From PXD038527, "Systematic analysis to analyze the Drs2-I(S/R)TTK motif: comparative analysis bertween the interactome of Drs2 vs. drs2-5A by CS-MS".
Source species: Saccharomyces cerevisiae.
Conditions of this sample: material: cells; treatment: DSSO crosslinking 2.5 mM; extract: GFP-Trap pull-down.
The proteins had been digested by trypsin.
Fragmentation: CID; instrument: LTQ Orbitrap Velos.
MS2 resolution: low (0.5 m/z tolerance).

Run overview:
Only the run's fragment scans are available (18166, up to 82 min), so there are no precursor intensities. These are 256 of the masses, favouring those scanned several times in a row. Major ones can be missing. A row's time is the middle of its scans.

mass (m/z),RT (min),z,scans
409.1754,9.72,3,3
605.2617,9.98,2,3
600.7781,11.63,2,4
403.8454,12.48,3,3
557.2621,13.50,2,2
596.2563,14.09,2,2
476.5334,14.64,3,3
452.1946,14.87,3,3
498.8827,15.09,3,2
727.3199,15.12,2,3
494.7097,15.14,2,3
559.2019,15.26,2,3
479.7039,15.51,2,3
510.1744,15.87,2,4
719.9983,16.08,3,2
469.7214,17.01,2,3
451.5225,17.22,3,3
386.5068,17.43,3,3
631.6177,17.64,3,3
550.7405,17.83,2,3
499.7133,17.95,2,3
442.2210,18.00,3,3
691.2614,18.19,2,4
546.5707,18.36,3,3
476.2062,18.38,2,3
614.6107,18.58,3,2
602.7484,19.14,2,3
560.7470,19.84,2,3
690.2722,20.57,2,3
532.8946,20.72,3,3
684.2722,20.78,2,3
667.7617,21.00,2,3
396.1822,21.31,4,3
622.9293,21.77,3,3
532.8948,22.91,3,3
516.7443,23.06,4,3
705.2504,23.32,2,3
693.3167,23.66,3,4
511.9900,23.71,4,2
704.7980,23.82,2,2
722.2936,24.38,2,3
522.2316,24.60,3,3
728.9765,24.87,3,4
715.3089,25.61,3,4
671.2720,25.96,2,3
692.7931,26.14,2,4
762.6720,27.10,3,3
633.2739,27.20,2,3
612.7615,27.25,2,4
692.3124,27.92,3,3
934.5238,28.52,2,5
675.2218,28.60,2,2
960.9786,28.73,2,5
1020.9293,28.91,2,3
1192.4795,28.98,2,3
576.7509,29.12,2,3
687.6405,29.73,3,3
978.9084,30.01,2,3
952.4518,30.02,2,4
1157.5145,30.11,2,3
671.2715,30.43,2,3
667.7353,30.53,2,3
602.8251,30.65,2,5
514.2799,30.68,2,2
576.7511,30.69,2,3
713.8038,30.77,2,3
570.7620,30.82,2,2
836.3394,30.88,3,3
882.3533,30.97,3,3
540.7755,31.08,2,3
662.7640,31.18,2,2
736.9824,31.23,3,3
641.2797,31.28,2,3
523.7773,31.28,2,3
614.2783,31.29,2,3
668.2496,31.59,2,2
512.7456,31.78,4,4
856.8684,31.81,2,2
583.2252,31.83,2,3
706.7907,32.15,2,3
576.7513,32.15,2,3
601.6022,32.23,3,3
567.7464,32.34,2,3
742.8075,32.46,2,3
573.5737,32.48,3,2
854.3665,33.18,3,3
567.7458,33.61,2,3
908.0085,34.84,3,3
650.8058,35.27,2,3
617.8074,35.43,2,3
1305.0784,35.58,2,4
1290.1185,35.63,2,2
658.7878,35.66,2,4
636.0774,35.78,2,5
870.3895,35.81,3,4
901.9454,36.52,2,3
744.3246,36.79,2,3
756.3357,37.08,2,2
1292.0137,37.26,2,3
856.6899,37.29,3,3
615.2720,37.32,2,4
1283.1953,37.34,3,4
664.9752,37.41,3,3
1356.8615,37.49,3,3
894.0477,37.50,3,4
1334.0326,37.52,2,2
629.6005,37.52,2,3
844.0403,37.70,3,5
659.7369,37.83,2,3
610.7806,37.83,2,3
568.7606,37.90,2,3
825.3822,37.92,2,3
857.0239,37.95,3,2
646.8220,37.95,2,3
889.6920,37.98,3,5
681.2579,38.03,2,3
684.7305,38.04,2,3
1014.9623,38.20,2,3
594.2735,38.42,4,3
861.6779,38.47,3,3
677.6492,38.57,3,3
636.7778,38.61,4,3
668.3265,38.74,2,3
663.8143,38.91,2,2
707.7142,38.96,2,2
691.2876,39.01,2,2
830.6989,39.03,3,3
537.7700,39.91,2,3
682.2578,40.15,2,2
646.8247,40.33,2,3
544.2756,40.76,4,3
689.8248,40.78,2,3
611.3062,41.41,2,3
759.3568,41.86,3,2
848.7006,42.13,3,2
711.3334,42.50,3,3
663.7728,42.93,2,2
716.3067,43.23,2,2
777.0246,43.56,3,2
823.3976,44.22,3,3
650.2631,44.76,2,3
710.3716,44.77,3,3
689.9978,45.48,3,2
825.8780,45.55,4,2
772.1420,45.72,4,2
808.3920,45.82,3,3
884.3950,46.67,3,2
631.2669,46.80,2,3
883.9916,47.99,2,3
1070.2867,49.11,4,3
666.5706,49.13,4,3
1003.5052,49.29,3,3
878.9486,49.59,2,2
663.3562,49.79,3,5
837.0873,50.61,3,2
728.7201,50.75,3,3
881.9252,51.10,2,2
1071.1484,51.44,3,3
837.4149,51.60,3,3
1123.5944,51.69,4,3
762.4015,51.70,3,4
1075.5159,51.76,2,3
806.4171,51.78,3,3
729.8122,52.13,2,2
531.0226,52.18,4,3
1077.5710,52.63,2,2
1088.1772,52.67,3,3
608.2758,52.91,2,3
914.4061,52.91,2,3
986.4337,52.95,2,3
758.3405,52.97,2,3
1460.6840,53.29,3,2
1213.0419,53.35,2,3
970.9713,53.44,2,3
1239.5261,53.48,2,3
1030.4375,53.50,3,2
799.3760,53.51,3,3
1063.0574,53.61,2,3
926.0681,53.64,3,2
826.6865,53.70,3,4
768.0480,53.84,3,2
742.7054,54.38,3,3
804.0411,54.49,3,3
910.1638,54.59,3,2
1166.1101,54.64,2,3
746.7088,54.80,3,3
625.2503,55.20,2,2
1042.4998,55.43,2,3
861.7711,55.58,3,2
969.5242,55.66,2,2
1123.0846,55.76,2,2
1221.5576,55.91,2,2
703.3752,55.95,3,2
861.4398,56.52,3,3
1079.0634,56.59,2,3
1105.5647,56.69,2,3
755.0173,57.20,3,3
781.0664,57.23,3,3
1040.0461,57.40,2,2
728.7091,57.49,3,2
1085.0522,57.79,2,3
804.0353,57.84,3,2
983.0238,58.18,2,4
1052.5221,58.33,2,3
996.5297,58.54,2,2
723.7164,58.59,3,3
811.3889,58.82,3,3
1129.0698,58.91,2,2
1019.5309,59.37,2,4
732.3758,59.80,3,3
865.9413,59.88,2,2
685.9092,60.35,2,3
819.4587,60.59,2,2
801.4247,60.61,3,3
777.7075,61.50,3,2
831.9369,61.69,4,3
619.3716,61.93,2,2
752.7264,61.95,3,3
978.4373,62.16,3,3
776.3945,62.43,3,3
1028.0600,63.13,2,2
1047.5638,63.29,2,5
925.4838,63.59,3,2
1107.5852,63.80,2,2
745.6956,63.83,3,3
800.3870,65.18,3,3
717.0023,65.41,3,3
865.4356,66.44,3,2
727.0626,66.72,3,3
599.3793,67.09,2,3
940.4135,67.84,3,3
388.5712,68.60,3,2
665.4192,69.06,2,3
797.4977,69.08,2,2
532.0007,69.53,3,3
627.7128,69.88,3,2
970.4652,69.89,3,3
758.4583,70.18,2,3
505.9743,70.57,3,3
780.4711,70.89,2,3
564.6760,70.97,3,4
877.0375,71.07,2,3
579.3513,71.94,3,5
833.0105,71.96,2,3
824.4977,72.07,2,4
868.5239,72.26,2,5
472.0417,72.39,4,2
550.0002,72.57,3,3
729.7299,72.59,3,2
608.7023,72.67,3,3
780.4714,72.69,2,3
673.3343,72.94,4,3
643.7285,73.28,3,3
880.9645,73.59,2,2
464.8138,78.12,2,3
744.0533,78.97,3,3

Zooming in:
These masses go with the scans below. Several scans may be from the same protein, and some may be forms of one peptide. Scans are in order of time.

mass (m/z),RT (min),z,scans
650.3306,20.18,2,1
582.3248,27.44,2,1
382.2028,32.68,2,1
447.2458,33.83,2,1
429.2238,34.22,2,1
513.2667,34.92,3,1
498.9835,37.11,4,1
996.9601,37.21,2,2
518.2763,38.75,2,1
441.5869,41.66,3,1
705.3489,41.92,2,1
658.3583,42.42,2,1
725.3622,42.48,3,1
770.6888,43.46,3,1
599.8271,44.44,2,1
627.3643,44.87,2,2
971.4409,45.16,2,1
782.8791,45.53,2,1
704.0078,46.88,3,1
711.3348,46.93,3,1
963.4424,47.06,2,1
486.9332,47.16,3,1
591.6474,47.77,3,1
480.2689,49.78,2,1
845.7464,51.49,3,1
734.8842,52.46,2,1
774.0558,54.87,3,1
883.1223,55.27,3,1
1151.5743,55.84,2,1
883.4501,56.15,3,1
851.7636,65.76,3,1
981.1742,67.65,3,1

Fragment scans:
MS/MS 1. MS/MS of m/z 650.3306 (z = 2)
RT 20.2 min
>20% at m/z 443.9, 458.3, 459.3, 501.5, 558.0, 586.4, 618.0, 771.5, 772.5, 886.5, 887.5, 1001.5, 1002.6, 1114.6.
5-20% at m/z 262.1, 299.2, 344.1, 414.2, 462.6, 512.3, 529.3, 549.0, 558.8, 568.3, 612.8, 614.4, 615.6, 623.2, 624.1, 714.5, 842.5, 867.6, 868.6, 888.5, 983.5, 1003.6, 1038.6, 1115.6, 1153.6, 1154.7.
Candidate: GQLN[Deamidated]DGQKPVDK 99%
Fragment ions:
262.1 y_2
458.3 y_4
586.4 y_5
714.5 y_6
771.5 y_7
886.5 y_8
443.9 y_8 2+
1001.5 y_9
501.5 y_9 2+
1114.6 y_10
558.0 y_10 2+
299.2 b_3
414.2 b_4
529.3 b_5
842.5 b_8
1038.6 b_10
1153.6 b_11
983.5 y_9-H2O
549.0 y_10-H2O 2+
512.3 b_5-NH3
568.3 b_6-H2O
459.3 y_4 isotope
772.5 y_7 isotope
887.5 y_8 isotope
1002.6 y_9 isotope
1115.6 y_10 isotope
1154.7 b_11 isotope

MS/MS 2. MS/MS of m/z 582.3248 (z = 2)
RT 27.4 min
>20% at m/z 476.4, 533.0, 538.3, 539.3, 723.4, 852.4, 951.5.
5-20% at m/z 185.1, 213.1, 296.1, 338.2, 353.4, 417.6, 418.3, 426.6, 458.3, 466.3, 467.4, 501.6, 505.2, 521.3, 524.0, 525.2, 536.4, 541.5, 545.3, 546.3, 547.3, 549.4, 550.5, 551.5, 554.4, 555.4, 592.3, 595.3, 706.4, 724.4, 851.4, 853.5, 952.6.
Candidate: VLVEQEKYR 99%
Fragment ions:
338.2 y_2
466.3 y_3
595.3 y_4
723.4 y_5
852.4 y_6
951.5 y_7
476.4 y_7 2+
533.0 y_8 2+
213.1 b_2
706.4 y_5-NH3
353.4 y_5-H2O 2+
524.0 y_8-H2O 2+
185.1 a_2
467.4 y_3 isotope
724.4 y_5 isotope
853.5 y_6 isotope
952.6 y_7 isotope

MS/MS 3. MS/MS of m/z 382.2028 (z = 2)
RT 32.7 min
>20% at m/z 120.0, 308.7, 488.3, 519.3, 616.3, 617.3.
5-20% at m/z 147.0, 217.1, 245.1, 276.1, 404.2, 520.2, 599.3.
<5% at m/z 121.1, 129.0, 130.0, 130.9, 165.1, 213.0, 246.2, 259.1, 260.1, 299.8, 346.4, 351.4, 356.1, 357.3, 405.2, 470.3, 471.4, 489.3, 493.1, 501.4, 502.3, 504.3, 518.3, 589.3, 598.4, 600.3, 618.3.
Candidate: FPDGSIK 99%
Fragment ions:
147.0 y_1
404.2 y_4
519.3 y_5
616.3 y_6
308.7 y_6 2+
245.1 b_2
504.3 b_5
617.3 b_6
129.0 y_1-H2O
598.4 y_6-H2O
217.1 a_2
589.3 a_6
599.3 b_6-H2O or y_6-NH3
520.2 y_5 isotope
618.3 b_6 isotope

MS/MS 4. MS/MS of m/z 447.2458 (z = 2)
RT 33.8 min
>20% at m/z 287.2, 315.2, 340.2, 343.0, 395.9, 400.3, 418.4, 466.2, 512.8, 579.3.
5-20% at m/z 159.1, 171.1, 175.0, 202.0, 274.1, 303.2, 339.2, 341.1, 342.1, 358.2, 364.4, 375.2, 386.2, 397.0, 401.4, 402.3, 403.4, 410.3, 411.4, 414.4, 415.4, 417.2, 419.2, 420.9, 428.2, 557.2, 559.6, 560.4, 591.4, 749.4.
Candidate: SGGLIYQR 99%
Fragment ions:
175.0 y_1
303.2 y_2
466.2 y_3
579.3 y_4
749.4 y_6
375.2 y_6 2+
202.0 b_3
315.2 b_4
428.2 b_5
591.4 b_6

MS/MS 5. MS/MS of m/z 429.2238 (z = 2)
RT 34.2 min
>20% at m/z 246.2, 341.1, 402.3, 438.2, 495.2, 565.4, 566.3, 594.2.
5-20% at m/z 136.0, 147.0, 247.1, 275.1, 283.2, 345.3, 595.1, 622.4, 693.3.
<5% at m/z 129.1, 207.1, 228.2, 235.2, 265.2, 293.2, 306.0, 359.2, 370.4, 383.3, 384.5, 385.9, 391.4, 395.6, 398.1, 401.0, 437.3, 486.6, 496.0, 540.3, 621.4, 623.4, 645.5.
Candidate: EYYGVVK 99%
Fragment ions:
147.0 y_1
246.2 y_2
345.3 y_3
402.3 y_4
565.4 y_5
283.2 y_5 2+
293.2 b_2
129.1 y_1-H2O
228.2 y_2-H2O
275.1 b_2-H2O
438.2 b_3-H2O
495.2 b_4-H2O
594.2 b_5-H2O
693.3 b_6-H2O
136.0 immonium Y
595.1 b_5-H2O isotope

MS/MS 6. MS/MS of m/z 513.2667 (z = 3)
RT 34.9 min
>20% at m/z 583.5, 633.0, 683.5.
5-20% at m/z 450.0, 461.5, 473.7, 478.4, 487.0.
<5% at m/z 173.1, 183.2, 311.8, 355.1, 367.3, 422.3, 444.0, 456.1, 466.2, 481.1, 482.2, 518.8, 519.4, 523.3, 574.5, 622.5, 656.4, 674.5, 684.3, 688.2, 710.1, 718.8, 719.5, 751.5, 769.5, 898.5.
Candidate: TATVEDGIEVGYRK 99%
Fragment ions:
523.3 y_4
311.8 y_5 2+
461.5 y_8 2+
518.8 y_9 2+
583.5 y_10 2+
633.0 y_11 2+
683.5 y_12 2+
456.1 y_12 3+
718.8 y_13 2+
173.1 b_2
574.5 y_10-H2O 2+
710.1 y_13-H2O 2+
898.5 b_9-H2O
450.0 b_9-H2O 2+

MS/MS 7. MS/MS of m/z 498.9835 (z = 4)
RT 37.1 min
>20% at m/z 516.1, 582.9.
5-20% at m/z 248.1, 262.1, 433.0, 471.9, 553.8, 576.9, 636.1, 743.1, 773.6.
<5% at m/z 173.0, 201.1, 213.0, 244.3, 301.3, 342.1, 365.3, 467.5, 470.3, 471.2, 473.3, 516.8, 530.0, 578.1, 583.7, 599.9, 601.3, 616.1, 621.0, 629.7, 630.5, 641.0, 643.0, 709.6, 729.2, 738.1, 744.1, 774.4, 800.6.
Candidate: SC[Carbamidomethyl]SIAGHC[Carbamidomethyl]YIDKIPEDK 99%
Fragment ions:
262.1 y_2
641.0 y_10 2+
709.6 y_11 2+
738.1 y_12 2+
773.6 y_13 2+
516.1 y_13 3+
553.8 y_14 3+
582.9 y_15 3+
636.1 y_16 3+
248.1 b_2

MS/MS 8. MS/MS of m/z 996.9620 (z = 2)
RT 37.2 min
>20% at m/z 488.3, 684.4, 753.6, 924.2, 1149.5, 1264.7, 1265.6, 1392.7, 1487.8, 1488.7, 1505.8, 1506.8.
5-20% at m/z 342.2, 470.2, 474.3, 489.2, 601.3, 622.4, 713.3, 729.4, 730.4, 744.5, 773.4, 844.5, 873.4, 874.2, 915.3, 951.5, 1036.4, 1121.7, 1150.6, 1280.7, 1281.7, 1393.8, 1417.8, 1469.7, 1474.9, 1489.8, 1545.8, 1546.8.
Candidate: SC[Carbamidomethyl]SIAGHC[Carbamidomethyl]YIDKIPEDK 99%
Fragment ions:
488.3 y_4
601.3 y_5
729.4 y_6
844.5 y_7
1280.7 y_10
1417.8 y_11
1474.9 y_12
1545.8 y_13
773.4 y_13 2+
713.3 b_7
873.4 b_8
1036.4 b_9
1149.5 b_10
1264.7 b_11
1392.7 b_12
1505.8 b_13
753.6 b_13 2+
924.2 b_16 2+
1487.8 b_13-H2O
1121.7 a_10
470.2 y_4-H2O or y_8-H2O 2+
489.2 y_4 isotope
730.4 y_6 isotope
1150.6 b_10 isotope
1265.6 b_11 isotope
1281.7 y_10 isotope
1393.8 b_12 isotope
1488.7 b_13-H2O isotope
1506.8 b_13 isotope
1546.8 y_13 isotope

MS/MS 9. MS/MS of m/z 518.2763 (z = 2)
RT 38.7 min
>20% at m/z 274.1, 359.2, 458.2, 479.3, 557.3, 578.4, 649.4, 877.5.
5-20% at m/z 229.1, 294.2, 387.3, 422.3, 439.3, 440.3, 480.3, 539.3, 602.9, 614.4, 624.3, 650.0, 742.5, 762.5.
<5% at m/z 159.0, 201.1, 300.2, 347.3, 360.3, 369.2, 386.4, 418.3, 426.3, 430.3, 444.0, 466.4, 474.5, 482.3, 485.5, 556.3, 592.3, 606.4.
Candidate: SADIAVGQFK 99%
Fragment ions:
294.2 y_2
422.3 y_3
479.3 y_4
578.4 y_5
649.4 y_6
762.5 y_7
877.5 y_8
439.3 y_8 2+
159.0 b_2
274.1 b_3
387.3 b_4
458.2 b_5
557.3 b_6
614.4 b_7
742.5 b_8
369.2 b_4-H2O
440.3 b_5-H2O
539.3 b_6-H2O
359.2 a_4
480.3 y_4 isotope

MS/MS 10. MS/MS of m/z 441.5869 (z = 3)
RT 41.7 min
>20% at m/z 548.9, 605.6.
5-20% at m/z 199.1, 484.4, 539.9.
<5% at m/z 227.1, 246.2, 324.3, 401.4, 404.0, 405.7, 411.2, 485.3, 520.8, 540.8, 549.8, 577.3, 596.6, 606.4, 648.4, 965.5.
Candidate: LLERYPQLYK 99%
Fragment ions:
648.4 y_5
548.9 y_8 2+
605.6 y_9 2+
227.1 b_2
539.9 y_8-H2O 2+
199.1 a_2

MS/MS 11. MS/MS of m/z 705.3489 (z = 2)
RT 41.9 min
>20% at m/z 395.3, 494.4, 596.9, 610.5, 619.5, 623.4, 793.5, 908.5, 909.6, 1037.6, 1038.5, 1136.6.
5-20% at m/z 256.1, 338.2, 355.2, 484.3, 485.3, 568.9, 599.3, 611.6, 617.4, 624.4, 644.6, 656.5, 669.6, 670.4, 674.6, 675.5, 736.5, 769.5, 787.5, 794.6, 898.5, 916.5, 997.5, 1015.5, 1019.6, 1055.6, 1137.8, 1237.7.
Compared with scan 6, the neutral mass is about 128.10 Da lighter. Shifted by that mass, divided by the ion's charge: that scan's y_4 to 395.3 (y_3 here), y_11 2+ to 568.9 (y_10 2+ here), y_12 2+ to 619.5 (y_11 2+ here).
Candidate: TATVEDGIEVGYR 99%
Fragment ions:
338.2 y_2
395.3 y_3
494.4 y_4
623.4 y_5
736.5 y_6
793.5 y_7
908.5 y_8
1037.6 y_9
1136.6 y_10
568.9 y_10 2+
1237.7 y_11
619.5 y_11 2+
617.4 b_6
787.5 b_8
916.5 b_9
1015.5 b_10
1019.6 y_9-H2O
610.5 y_11-H2O 2+
256.1 b_3-H2O
355.2 b_4-H2O
484.3 b_5-H2O
599.3 b_6-H2O
769.5 b_8-H2O
898.5 b_9-H2O
997.5 b_10-H2O
624.4 y_5 isotope
794.6 y_7 isotope
909.6 y_8 isotope
1038.5 y_9 isotope
1137.8 y_10 isotope

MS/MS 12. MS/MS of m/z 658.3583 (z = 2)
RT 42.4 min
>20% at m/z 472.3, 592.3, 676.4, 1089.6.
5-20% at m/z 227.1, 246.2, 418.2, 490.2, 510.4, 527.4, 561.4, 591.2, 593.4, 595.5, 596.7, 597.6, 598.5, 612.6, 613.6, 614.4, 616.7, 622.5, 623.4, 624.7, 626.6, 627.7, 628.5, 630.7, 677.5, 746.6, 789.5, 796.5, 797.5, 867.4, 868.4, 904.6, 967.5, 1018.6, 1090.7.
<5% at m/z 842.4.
Candidate: ILANDIN[Deamidated]ALETK 98%
Fragment ions:
561.4 y_5
676.4 y_6
789.5 y_7
904.6 y_8
1018.6 y_9
1089.6 y_10
227.1 b_2
527.4 b_5
472.3 y_4-H2O
510.4 b_5-NH3
622.5 b_6-H2O
623.4 b_6-NH3
677.5 y_6 isotope
1090.7 y_10 isotope

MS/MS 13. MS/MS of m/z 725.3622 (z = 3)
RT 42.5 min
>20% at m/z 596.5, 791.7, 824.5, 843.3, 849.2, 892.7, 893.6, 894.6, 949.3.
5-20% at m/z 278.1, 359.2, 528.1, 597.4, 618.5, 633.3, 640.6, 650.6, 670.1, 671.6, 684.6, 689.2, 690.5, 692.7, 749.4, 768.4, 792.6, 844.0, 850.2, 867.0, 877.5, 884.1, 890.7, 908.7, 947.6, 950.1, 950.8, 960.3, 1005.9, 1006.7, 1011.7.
Candidate: YNISDSRPHVQQFQN[Deamidated]AIR 85%; else YNISDSRPHVQQFQ[Deamidated]NAIR 10%
Localization is not certain.
Fragment ions under the best match:
359.2 y_3
749.4 y_6
877.5 y_7
670.1 y_11 2+
791.7 y_13 2+
528.1 y_13 3+
849.2 y_14 2+
892.7 y_15 2+
949.3 y_16 2+
633.3 y_16 3+
1005.9 y_17 2+
278.1 b_2
908.7 b_15 2+

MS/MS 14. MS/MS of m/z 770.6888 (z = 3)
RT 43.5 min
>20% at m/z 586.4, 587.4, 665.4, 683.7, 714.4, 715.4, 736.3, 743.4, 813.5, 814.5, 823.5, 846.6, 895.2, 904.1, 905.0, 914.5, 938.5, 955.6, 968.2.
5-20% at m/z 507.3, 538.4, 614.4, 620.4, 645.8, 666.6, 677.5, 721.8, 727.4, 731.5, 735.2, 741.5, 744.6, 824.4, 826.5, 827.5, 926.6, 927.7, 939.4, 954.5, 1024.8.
Candidate: FDLKDTEESLGHDSASASSASR 99%
Fragment ions:
507.3 y_5
665.4 y_7
736.3 y_8
823.5 y_9
938.5 y_10
538.4 y_11 2+
731.5 y_15 2+
846.6 y_17 2+
904.1 y_18 2+
968.2 y_19 2+
683.7 y_20 3+ or b_20 3+
824.4 y_9 isotope
939.4 y_10 isotope

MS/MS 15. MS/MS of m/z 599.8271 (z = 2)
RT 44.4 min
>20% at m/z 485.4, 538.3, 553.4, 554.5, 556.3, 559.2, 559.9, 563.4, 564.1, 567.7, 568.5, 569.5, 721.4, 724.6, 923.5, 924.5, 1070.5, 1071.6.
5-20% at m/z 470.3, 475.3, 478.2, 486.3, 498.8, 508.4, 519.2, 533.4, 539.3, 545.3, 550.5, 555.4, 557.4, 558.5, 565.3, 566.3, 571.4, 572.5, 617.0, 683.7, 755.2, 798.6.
Candidate: KFSDFVSLQK 99%
Fragment ions:
475.3 y_4
721.4 y_6
923.5 y_8
1070.5 y_9
478.2 b_4
1071.6 y_9 isotope

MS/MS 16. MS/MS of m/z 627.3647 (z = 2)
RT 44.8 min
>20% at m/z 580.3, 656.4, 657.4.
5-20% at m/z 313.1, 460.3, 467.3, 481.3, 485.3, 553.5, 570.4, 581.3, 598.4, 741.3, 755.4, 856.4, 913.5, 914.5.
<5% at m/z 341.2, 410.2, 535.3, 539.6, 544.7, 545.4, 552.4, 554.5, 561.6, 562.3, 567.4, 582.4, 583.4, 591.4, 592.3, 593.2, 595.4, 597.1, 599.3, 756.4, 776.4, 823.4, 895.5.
Candidate: LNLKENIPNAK 75%
Fragment ions:
656.4 y_6
913.5 y_8
341.2 b_3
598.4 b_5
895.5 y_8-H2O
580.3 b_5-H2O
313.1 a_3
570.4 a_5
599.3 b_5 isotope
657.4 y_6 isotope
914.5 y_8 isotope

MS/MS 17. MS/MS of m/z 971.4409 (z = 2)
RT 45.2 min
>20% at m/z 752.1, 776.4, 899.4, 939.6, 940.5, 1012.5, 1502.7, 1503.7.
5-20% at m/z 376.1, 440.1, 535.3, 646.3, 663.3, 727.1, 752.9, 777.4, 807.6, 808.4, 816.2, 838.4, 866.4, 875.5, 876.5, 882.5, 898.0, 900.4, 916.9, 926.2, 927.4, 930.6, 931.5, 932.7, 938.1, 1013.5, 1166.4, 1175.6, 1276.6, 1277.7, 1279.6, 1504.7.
Candidate: M[Oxidation]YEPETYHVIQEMQK 99%
Fragment ions:
535.3 y_4
663.3 y_5
776.4 y_6
875.5 y_7
1012.5 y_8
1175.6 y_9
1276.6 y_10
1502.7 y_12
752.1 y_12 2+
898.0 y_14 2+
440.1 b_3
1166.4 b_9
1279.6 b_10
646.3 y_5-NH3
807.6 y_13-H2O 2+
777.4 y_6 isotope
876.5 y_7 isotope
1013.5 y_8 isotope
1503.7 y_12 isotope

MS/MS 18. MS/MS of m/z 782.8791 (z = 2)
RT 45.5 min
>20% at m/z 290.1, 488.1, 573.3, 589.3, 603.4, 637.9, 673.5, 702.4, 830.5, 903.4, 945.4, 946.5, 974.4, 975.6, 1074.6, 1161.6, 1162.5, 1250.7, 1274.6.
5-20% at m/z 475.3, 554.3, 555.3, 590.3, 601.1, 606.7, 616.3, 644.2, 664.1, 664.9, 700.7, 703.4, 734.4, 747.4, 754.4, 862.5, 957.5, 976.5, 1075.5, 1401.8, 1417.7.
Candidate: AFALSEDQINDNVK as its M+1 isotope 65%; else AFALSEDQIN[Deamidated]DNVK 20%
Fragment ions under the best match:
475.3 y_4
589.3 y_5
702.4 y_6
830.5 y_7
945.4 y_8
1074.6 y_9
1161.6 y_10
1274.6 y_11
637.9 y_11 2+
673.5 y_12 2+
290.1 b_3
734.4 b_7
862.5 b_8
1417.7 b_13
957.5 b_9-H2O
590.3 y_5 isotope
703.4 y_6 isotope
946.5 y_8 isotope
1075.5 y_9 isotope
1162.5 y_10 isotope

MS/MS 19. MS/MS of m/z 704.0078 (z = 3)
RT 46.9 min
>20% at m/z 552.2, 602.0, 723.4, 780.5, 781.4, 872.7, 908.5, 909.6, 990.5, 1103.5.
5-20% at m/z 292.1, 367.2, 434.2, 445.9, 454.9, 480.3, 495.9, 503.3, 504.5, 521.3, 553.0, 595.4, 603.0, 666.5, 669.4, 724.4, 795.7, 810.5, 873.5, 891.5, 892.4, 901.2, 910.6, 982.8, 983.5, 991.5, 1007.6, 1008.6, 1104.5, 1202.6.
Candidate: YQAASPDEGALVQGGADLGYK 99%
Fragment ions:
367.2 y_3
480.3 y_4
595.4 y_5
666.5 y_6
723.4 y_7
780.5 y_8
908.5 y_9
454.9 y_9 2+
1007.6 y_10
504.5 y_10 2+
795.7 y_16 2+
292.1 b_2
434.2 b_4
521.3 b_5
990.5 b_10
495.9 b_10 2+
1103.5 b_11
552.2 b_11 2+
1202.6 b_12
602.0 b_12 2+
872.7 b_18 2+
982.8 b_20 2+
503.3 b_5-H2O
901.2 b_19 2+ or y_19-H2O 2+
724.4 y_7 isotope
781.4 y_8 isotope
909.6 y_9 isotope
991.5 b_10 isotope
1008.6 y_10 isotope
1104.5 b_11 isotope

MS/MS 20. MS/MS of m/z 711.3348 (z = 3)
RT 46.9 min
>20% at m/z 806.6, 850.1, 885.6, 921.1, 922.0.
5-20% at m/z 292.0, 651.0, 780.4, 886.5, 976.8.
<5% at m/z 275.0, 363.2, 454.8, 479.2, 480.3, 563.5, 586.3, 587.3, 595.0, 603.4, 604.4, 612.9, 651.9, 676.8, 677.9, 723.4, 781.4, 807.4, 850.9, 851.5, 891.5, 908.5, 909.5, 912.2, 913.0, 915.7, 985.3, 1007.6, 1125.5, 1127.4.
Compared with scan 19, this peptide measures about 21.98 Da heavier. Recurring here: scan 19's b_2, y_4, y_8 and y_9. Shifted by that mass, divided by the ion's charge: scan 19's b_11 to 1125.5, y_16 2+ to 806.6.
Candidate: YQAASPDEGALVQGGADLGYK with a sodium ion in place of a proton (+21.982 Da); the site is not settled 90%
Fragment ions:
480.3 y_4
780.4 y_8
908.5 y_9
806.6 y_16 2+
850.1 y_17 2+
885.6 y_18 2+
921.1 y_19 2+
292.0 b_2
363.2 b_3
1125.5 b_11
676.8 b_13 2+
781.4 y_8 isotope
909.5 y_9 isotope

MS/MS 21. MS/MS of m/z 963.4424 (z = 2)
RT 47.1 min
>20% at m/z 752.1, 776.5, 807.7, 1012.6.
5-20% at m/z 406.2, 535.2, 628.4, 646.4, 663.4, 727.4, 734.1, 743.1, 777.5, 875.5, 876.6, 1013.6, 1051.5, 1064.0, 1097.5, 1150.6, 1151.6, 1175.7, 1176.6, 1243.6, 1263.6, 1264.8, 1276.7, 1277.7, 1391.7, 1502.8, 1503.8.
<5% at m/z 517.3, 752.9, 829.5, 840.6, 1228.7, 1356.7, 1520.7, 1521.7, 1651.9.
Against scan 17, this peptide measures about 16.00 Da lighter. Shared peaks include scan 17's y_5, y_6, y_7, y_8, y_9, y_10, y_12 and y_12 2+. Shifted by that mass: scan 17's b_9 to 1150.6, b_10 to 1263.6.
Candidate: MYEPETYHVIQEMQK 99%
Fragment ions:
535.2 y_4
663.4 y_5
776.5 y_6
875.5 y_7
1012.6 y_8
1175.7 y_9
1276.7 y_10
1502.8 y_12
752.1 y_12 2+
1051.5 b_8
1150.6 b_9
1263.6 b_10
1391.7 b_11
1520.7 b_12
1651.9 b_13
517.3 y_4-H2O
646.4 y_5-NH3
743.1 y_12-H2O 2+
807.7 y_13-H2O 2+
777.5 y_6 isotope
876.6 y_7 isotope
1013.6 y_8 isotope
1151.6 b_9 isotope
1176.6 y_9 isotope
1264.8 b_10 isotope
1277.7 y_10 isotope
1503.8 y_12 isotope
1521.7 b_12 isotope

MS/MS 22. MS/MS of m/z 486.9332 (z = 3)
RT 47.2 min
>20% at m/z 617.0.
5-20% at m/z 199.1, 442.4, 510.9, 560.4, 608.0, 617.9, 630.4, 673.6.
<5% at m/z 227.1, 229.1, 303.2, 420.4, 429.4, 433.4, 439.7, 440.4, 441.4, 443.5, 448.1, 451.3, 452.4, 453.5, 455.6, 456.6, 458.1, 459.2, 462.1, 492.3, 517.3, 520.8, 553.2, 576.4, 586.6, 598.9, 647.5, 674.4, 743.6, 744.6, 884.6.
Candidate: LLLVHGSWSYQR 99%
Fragment ions:
303.2 y_2
553.2 y_4
442.4 y_7 2+
510.9 y_8 2+
560.4 y_9 2+
617.0 y_10 2+
673.6 y_11 2+
227.1 b_2
576.4 b_5
608.0 y_10-H2O 2+
199.1 a_2

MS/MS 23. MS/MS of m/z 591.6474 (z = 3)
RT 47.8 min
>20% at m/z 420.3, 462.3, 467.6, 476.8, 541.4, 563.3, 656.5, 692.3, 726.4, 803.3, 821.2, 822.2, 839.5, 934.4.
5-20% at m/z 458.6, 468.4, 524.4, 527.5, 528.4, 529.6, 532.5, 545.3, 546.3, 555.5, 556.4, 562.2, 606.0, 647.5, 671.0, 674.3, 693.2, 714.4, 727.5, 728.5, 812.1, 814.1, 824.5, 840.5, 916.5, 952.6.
Candidate: KPNSVTVLLEETGEEK 99%
Fragment ions:
462.3 y_4
563.3 y_5
692.3 y_6
821.2 y_7
934.4 y_8
524.4 y_9 2+
726.4 b_7
839.5 b_8
420.3 b_8 2+
952.6 b_9
476.8 b_9 2+
541.4 b_10 2+
606.0 b_11 2+
656.5 b_12 2+
803.3 y_7-H2O
647.5 b_12-H2O 2+
674.3 y_6-H2O or y_12 2+
814.1 b_15 2+ or y_15-H2O 2+
693.2 y_6 isotope
727.5 b_7 isotope
822.2 y_7 isotope
840.5 b_8 isotope

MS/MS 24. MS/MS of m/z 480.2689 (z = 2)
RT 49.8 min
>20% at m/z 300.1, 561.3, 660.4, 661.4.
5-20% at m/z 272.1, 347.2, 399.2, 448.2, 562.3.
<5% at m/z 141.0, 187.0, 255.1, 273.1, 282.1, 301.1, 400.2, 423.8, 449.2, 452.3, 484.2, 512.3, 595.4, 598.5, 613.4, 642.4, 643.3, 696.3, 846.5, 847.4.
Candidate: IWVLTGDR 99%
Fragment ions:
347.2 y_3
448.2 y_4
561.3 y_5
660.4 y_6
846.5 y_7
423.8 y_7 2+
300.1 b_2
399.2 b_3
512.3 b_4
613.4 b_5
282.1 b_2-H2O
595.4 b_5-H2O
272.1 a_2 or y_2-H2O
400.2 b_3 isotope
449.2 y_4 isotope
562.3 y_5 isotope
661.4 y_6 isotope
847.4 y_7 isotope

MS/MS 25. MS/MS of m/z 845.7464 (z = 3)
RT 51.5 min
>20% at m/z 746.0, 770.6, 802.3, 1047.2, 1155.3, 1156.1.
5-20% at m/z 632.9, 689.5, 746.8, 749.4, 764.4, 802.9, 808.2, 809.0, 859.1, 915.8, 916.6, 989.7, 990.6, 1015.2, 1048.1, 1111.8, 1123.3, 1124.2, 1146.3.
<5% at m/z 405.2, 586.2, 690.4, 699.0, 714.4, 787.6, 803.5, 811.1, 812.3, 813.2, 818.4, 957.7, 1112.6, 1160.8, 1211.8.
Candidate: LLSEDM[Oxidation]NLLIINEETRDDTER 99%
Fragment ions:
405.2 y_3
632.9 y_10 2+
689.5 y_11 2+
746.0 y_12 2+
802.9 y_13 2+
859.1 y_14 2+
915.8 y_15 2+
989.7 y_16 2+
1047.2 y_17 2+
1111.8 y_18 2+
1155.3 y_19 2+
770.6 y_19 3+
1211.8 y_20 2+
808.2 y_20 3+

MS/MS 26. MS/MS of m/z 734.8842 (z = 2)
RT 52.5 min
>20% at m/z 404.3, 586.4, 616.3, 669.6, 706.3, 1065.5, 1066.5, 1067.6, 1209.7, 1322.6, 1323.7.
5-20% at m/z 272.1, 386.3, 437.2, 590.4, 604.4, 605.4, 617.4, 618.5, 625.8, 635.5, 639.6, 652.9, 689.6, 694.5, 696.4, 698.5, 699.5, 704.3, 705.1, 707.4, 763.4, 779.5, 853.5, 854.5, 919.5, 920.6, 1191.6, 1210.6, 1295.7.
Relative to scan 3, this peptide measures about 705.36 Da heavier. Shared peaks include scan 3's y_4 and y_6. Shifted by that mass: scan 3's b_5 to 1209.7 (b_11 here), b_6 to 1322.6 (b_12 here).
Candidate: MSAIFRFPDGSIK 99%
Fragment ions:
404.3 y_4
616.3 y_6
763.4 y_7
919.5 y_8
1066.5 y_9
590.4 y_10 2+
625.8 y_11 2+
669.6 y_12 2+
706.3 b_6
853.5 b_7
1065.5 b_9
1209.7 b_11
1322.6 b_12
272.1 b_3-H2O
1191.6 b_11-H2O
617.4 y_6 isotope
1067.6 y_9 isotope
1210.6 b_11 isotope
1323.7 b_12 isotope

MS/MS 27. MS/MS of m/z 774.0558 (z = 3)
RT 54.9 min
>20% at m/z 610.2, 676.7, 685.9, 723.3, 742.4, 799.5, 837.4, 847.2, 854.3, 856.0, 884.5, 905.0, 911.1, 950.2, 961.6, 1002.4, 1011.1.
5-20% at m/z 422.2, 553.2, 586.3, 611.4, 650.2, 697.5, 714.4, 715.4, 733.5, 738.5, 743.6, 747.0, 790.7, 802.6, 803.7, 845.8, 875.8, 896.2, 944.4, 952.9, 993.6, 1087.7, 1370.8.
Candidate: IWVLTGDRQETAINIGMSC[Carbamidomethyl]R 99%
Fragment ions:
422.2 y_3
553.2 y_4
610.2 y_5
723.3 y_6
837.4 y_7
854.3 y_15 2+
905.0 y_16 2+
961.6 y_17 2+
1011.1 y_18 2+
650.2 b_11 2+
1370.8 b_12
685.9 b_12 2+
742.4 b_13 2+
799.5 b_14 2+
856.0 b_15 2+
884.5 b_16 2+
950.2 b_17 2+
993.6 b_18 2+
733.5 b_13-H2O 2+
847.2 b_15-H2O 2+
611.4 y_5 isotope

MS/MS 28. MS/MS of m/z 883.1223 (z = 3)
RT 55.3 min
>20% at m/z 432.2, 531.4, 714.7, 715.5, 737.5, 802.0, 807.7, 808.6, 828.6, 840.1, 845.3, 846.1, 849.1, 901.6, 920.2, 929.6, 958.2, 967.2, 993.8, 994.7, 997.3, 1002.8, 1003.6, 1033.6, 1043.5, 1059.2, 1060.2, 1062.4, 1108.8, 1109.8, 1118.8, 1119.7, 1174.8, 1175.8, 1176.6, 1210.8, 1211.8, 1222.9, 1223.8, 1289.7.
Candidate: INALNEHQLSTHDMNTLALVIDGK 99%
Fragment ions:
432.2 y_4
531.4 y_5
715.5 y_7
828.6 y_8
929.6 y_9
1043.5 y_10
1174.8 y_11
1289.7 y_12
997.3 y_18 2+
1118.8 y_20 2+
1210.8 y_22 2+
1033.6 b_9
737.5 b_13 2+
967.2 b_17 2+
1002.8 b_18 2+
1059.2 b_19 2+
1108.8 b_20 2+
1222.9 b_22 2+
901.6 b_16-H2O 2+
958.2 b_17-H2O 2+
807.7 y_22 3+ or y_15 2+

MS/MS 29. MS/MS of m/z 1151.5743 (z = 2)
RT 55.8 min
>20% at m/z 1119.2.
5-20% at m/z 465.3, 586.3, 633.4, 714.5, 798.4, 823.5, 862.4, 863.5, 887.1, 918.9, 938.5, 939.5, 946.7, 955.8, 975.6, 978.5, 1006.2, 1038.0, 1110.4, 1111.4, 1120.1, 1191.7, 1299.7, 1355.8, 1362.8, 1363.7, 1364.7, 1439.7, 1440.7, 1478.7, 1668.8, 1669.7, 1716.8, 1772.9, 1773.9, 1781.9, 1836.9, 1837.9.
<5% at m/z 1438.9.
Candidate: no confident match

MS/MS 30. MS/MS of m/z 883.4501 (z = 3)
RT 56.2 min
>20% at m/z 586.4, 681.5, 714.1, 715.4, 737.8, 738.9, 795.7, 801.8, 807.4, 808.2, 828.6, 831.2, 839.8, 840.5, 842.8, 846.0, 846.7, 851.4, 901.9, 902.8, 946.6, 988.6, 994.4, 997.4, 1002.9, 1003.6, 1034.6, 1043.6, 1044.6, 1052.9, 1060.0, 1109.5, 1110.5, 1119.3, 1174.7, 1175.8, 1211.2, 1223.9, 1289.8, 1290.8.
Candidate: INALN[Deamidated]EHQLSTHDMNTLALVIDGK 45%; else INALNEHQ[Deamidated]LSTHDMNTLALVIDGK 40%
Localization is not certain.
Fragment ions under the best match:
828.6 y_8
1043.6 y_10
1174.7 y_11
1289.8 y_12
714.1 y_13 2+
808.2 y_15 2+
997.4 y_18 2+
1119.3 y_20 2+
1175.8 y_21 2+
1211.2 y_22 2+
846.0 y_23 3+
1034.6 b_9
737.8 b_13 2+
1002.9 b_18 2+
1060.0 b_19 2+
1109.5 b_20 2+
901.9 b_16-H2O 2+
1044.6 y_10 isotope
1290.8 y_12 isotope

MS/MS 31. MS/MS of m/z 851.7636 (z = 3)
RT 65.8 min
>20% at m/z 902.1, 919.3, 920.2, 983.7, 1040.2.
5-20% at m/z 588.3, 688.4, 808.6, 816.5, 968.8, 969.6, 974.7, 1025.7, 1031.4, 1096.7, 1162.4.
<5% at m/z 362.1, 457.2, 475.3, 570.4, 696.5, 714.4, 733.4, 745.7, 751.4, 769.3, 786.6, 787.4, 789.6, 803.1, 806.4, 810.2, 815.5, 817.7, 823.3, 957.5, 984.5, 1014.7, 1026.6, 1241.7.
Candidate: TEMLLYTPAYEHFGIVPLEAMK 90%
Fragment ions:
688.4 y_6
787.4 y_7
957.5 y_9
1241.7 y_11
803.1 y_14 2+
902.1 y_16 2+
983.7 y_17 2+
1040.2 y_18 2+
1096.7 y_19 2+
1162.4 y_20 2+
362.1 b_3
588.3 b_5
751.4 b_6
974.7 y_17-H2O 2+
457.2 b_4-H2O
570.4 b_5-H2O
733.4 b_6-H2O

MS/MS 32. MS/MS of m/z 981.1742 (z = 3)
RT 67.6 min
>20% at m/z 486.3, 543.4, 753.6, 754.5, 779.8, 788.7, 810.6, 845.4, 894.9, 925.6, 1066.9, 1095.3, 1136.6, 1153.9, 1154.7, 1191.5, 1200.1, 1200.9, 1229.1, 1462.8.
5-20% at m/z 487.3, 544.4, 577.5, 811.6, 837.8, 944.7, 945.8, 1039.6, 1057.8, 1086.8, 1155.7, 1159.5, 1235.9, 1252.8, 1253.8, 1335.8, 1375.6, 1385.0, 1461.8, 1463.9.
Candidate: QLYNGPVNYDGLQLLVDNN[Deamidated]GPLGPTLR 55%; else QLYN[Deamidated]GPVNYDGLQLLVDNNGPLGPTLR 20%; else QLYNGPVN[Deamidated]YDGLQLLVDNNGPLGPTLR 5%
Localization is not certain.
Fragment ions under the best match:
486.3 y_4
543.4 y_5
753.6 y_7
810.6 y_8
925.6 y_9
1039.6 y_10
1154.7 y_11
1253.8 y_12
788.7 b_14 2+
845.4 b_15 2+
894.9 b_16 2+
1066.9 b_19 2+
1095.3 b_20 2+
1200.1 b_22 2+
1229.1 b_23 2+
1057.8 b_19-H2O 2+
1191.5 b_22-H2O 2+
1375.6 b_26-H2O 2+
1136.6 y_11-H2O or a_10
1462.8 b_13 or y_14-NH3
544.4 y_5 isotope
811.6 y_8 isotope
1155.7 y_11 isotope

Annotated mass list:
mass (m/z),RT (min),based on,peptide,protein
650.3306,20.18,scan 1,GQLN[Deamidated]DGQKPVDK,EMP47
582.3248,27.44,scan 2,VLVEQEKYR,EMP47
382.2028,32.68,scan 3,FPDGSIK,DRS2 (or a close relative)
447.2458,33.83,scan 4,SGGLIYQR,TRS23
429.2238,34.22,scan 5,EYYGVVK,DRS2
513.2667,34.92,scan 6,TATVEDGIEVGYRK,DRS2
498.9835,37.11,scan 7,SC[Carbamidomethyl]SIAGHC[Carbamidomethyl]YIDKIPEDK,DRS2
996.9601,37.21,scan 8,SC[Carbamidomethyl]SIAGHC[Carbamidomethyl]YIDKIPEDK,DRS2
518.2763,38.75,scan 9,SADIAVGQFK,DRS2
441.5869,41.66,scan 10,LLERYPQLYK,DRS2
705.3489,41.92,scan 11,TATVEDGIEVGYR,DRS2
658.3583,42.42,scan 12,ILANDIN[Deamidated]ALETK,EMP47
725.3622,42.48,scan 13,YNISDSRPHVQQFQN[Deamidated]AIR (site uncertain),DRS2
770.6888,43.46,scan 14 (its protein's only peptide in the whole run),FDLKDTEESLGHDSASASSASR,EXP1 (rests on one peptide)
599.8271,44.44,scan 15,KFSDFVSLQK,PSK1
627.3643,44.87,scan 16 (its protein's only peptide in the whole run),LNLKENIPNAK (uncertain),"MDR1, if the peptide is right (rests on one peptide)"
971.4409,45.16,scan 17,M[Oxidation]YEPETYHVIQEMQK,DRS2
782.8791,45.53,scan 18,AFALSEDQINDNVK as its M+1 isotope (modification uncertain),ALG2
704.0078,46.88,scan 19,YQAASPDEGALVQGGADLGYK,DRS2
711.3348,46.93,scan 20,"YQAASPDEGALVQGGADLGYK plus a sodium ion in place of a proton (+21.982 Da), site not determined",DRS2
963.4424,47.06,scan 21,MYEPETYHVIQEMQK,DRS2
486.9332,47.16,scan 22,LLLVHGSWSYQR,DRS2
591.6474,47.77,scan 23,KPNSVTVLLEETGEEK,DRS2
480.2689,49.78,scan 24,IWVLTGDR,DRS2
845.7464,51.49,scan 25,LLSEDM[Oxidation]NLLIINEETRDDTER,DRS2
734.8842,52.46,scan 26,MSAIFRFPDGSIK,DRS2
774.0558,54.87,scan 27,IWVLTGDRQETAINIGMSC[Carbamidomethyl]R,DRS2
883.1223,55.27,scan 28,INALNEHQLSTHDMNTLALVIDGK,DRS2
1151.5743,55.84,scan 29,unknown,-
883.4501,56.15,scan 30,INALN[Deamidated]EHQLSTHDMNTLALVIDGK (site uncertain),DRS2
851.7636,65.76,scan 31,TEMLLYTPAYEHFGIVPLEAMK,ALG2
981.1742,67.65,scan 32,QLYNGPVNYDGLQLLVDNN[Deamidated]GPLGPTLR (uncertain),"EMP47, if the peptide is right"

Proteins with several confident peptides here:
- Scans 1, 2 and 12: 3 peptides of Protein EMP47 (EMP47, P43555). These scans cover residues 157-168, 315-326 and 386-394 of its 445 residues. Scan 32 may belong here too.
- Scans 3, 5, 6, 7, 8, 9, 10, 11, 13, 17, 19, 20, 21, 22, 23, 24, 25, 26, 27, 28 and 30: 17 peptides of Phospholipid-transporting ATPase DRS2 (DRS2, P39524). These scans cover residues 574-604, 648-668, 673-688, 705-717, 831-871, 877-900, 982-991, 996-1007, 1072-1081, 1191-1197 and 1229-1261 of its 1355 residues. 1 of the peptides could also come from a close relative.
- Scans 18 and 31: 2 peptides of Alpha-1,3/1,6-mannosyltransferase ALG2 (ALG2, P43636). These scans cover residues 238-251 and 325-346 of its 503 residues.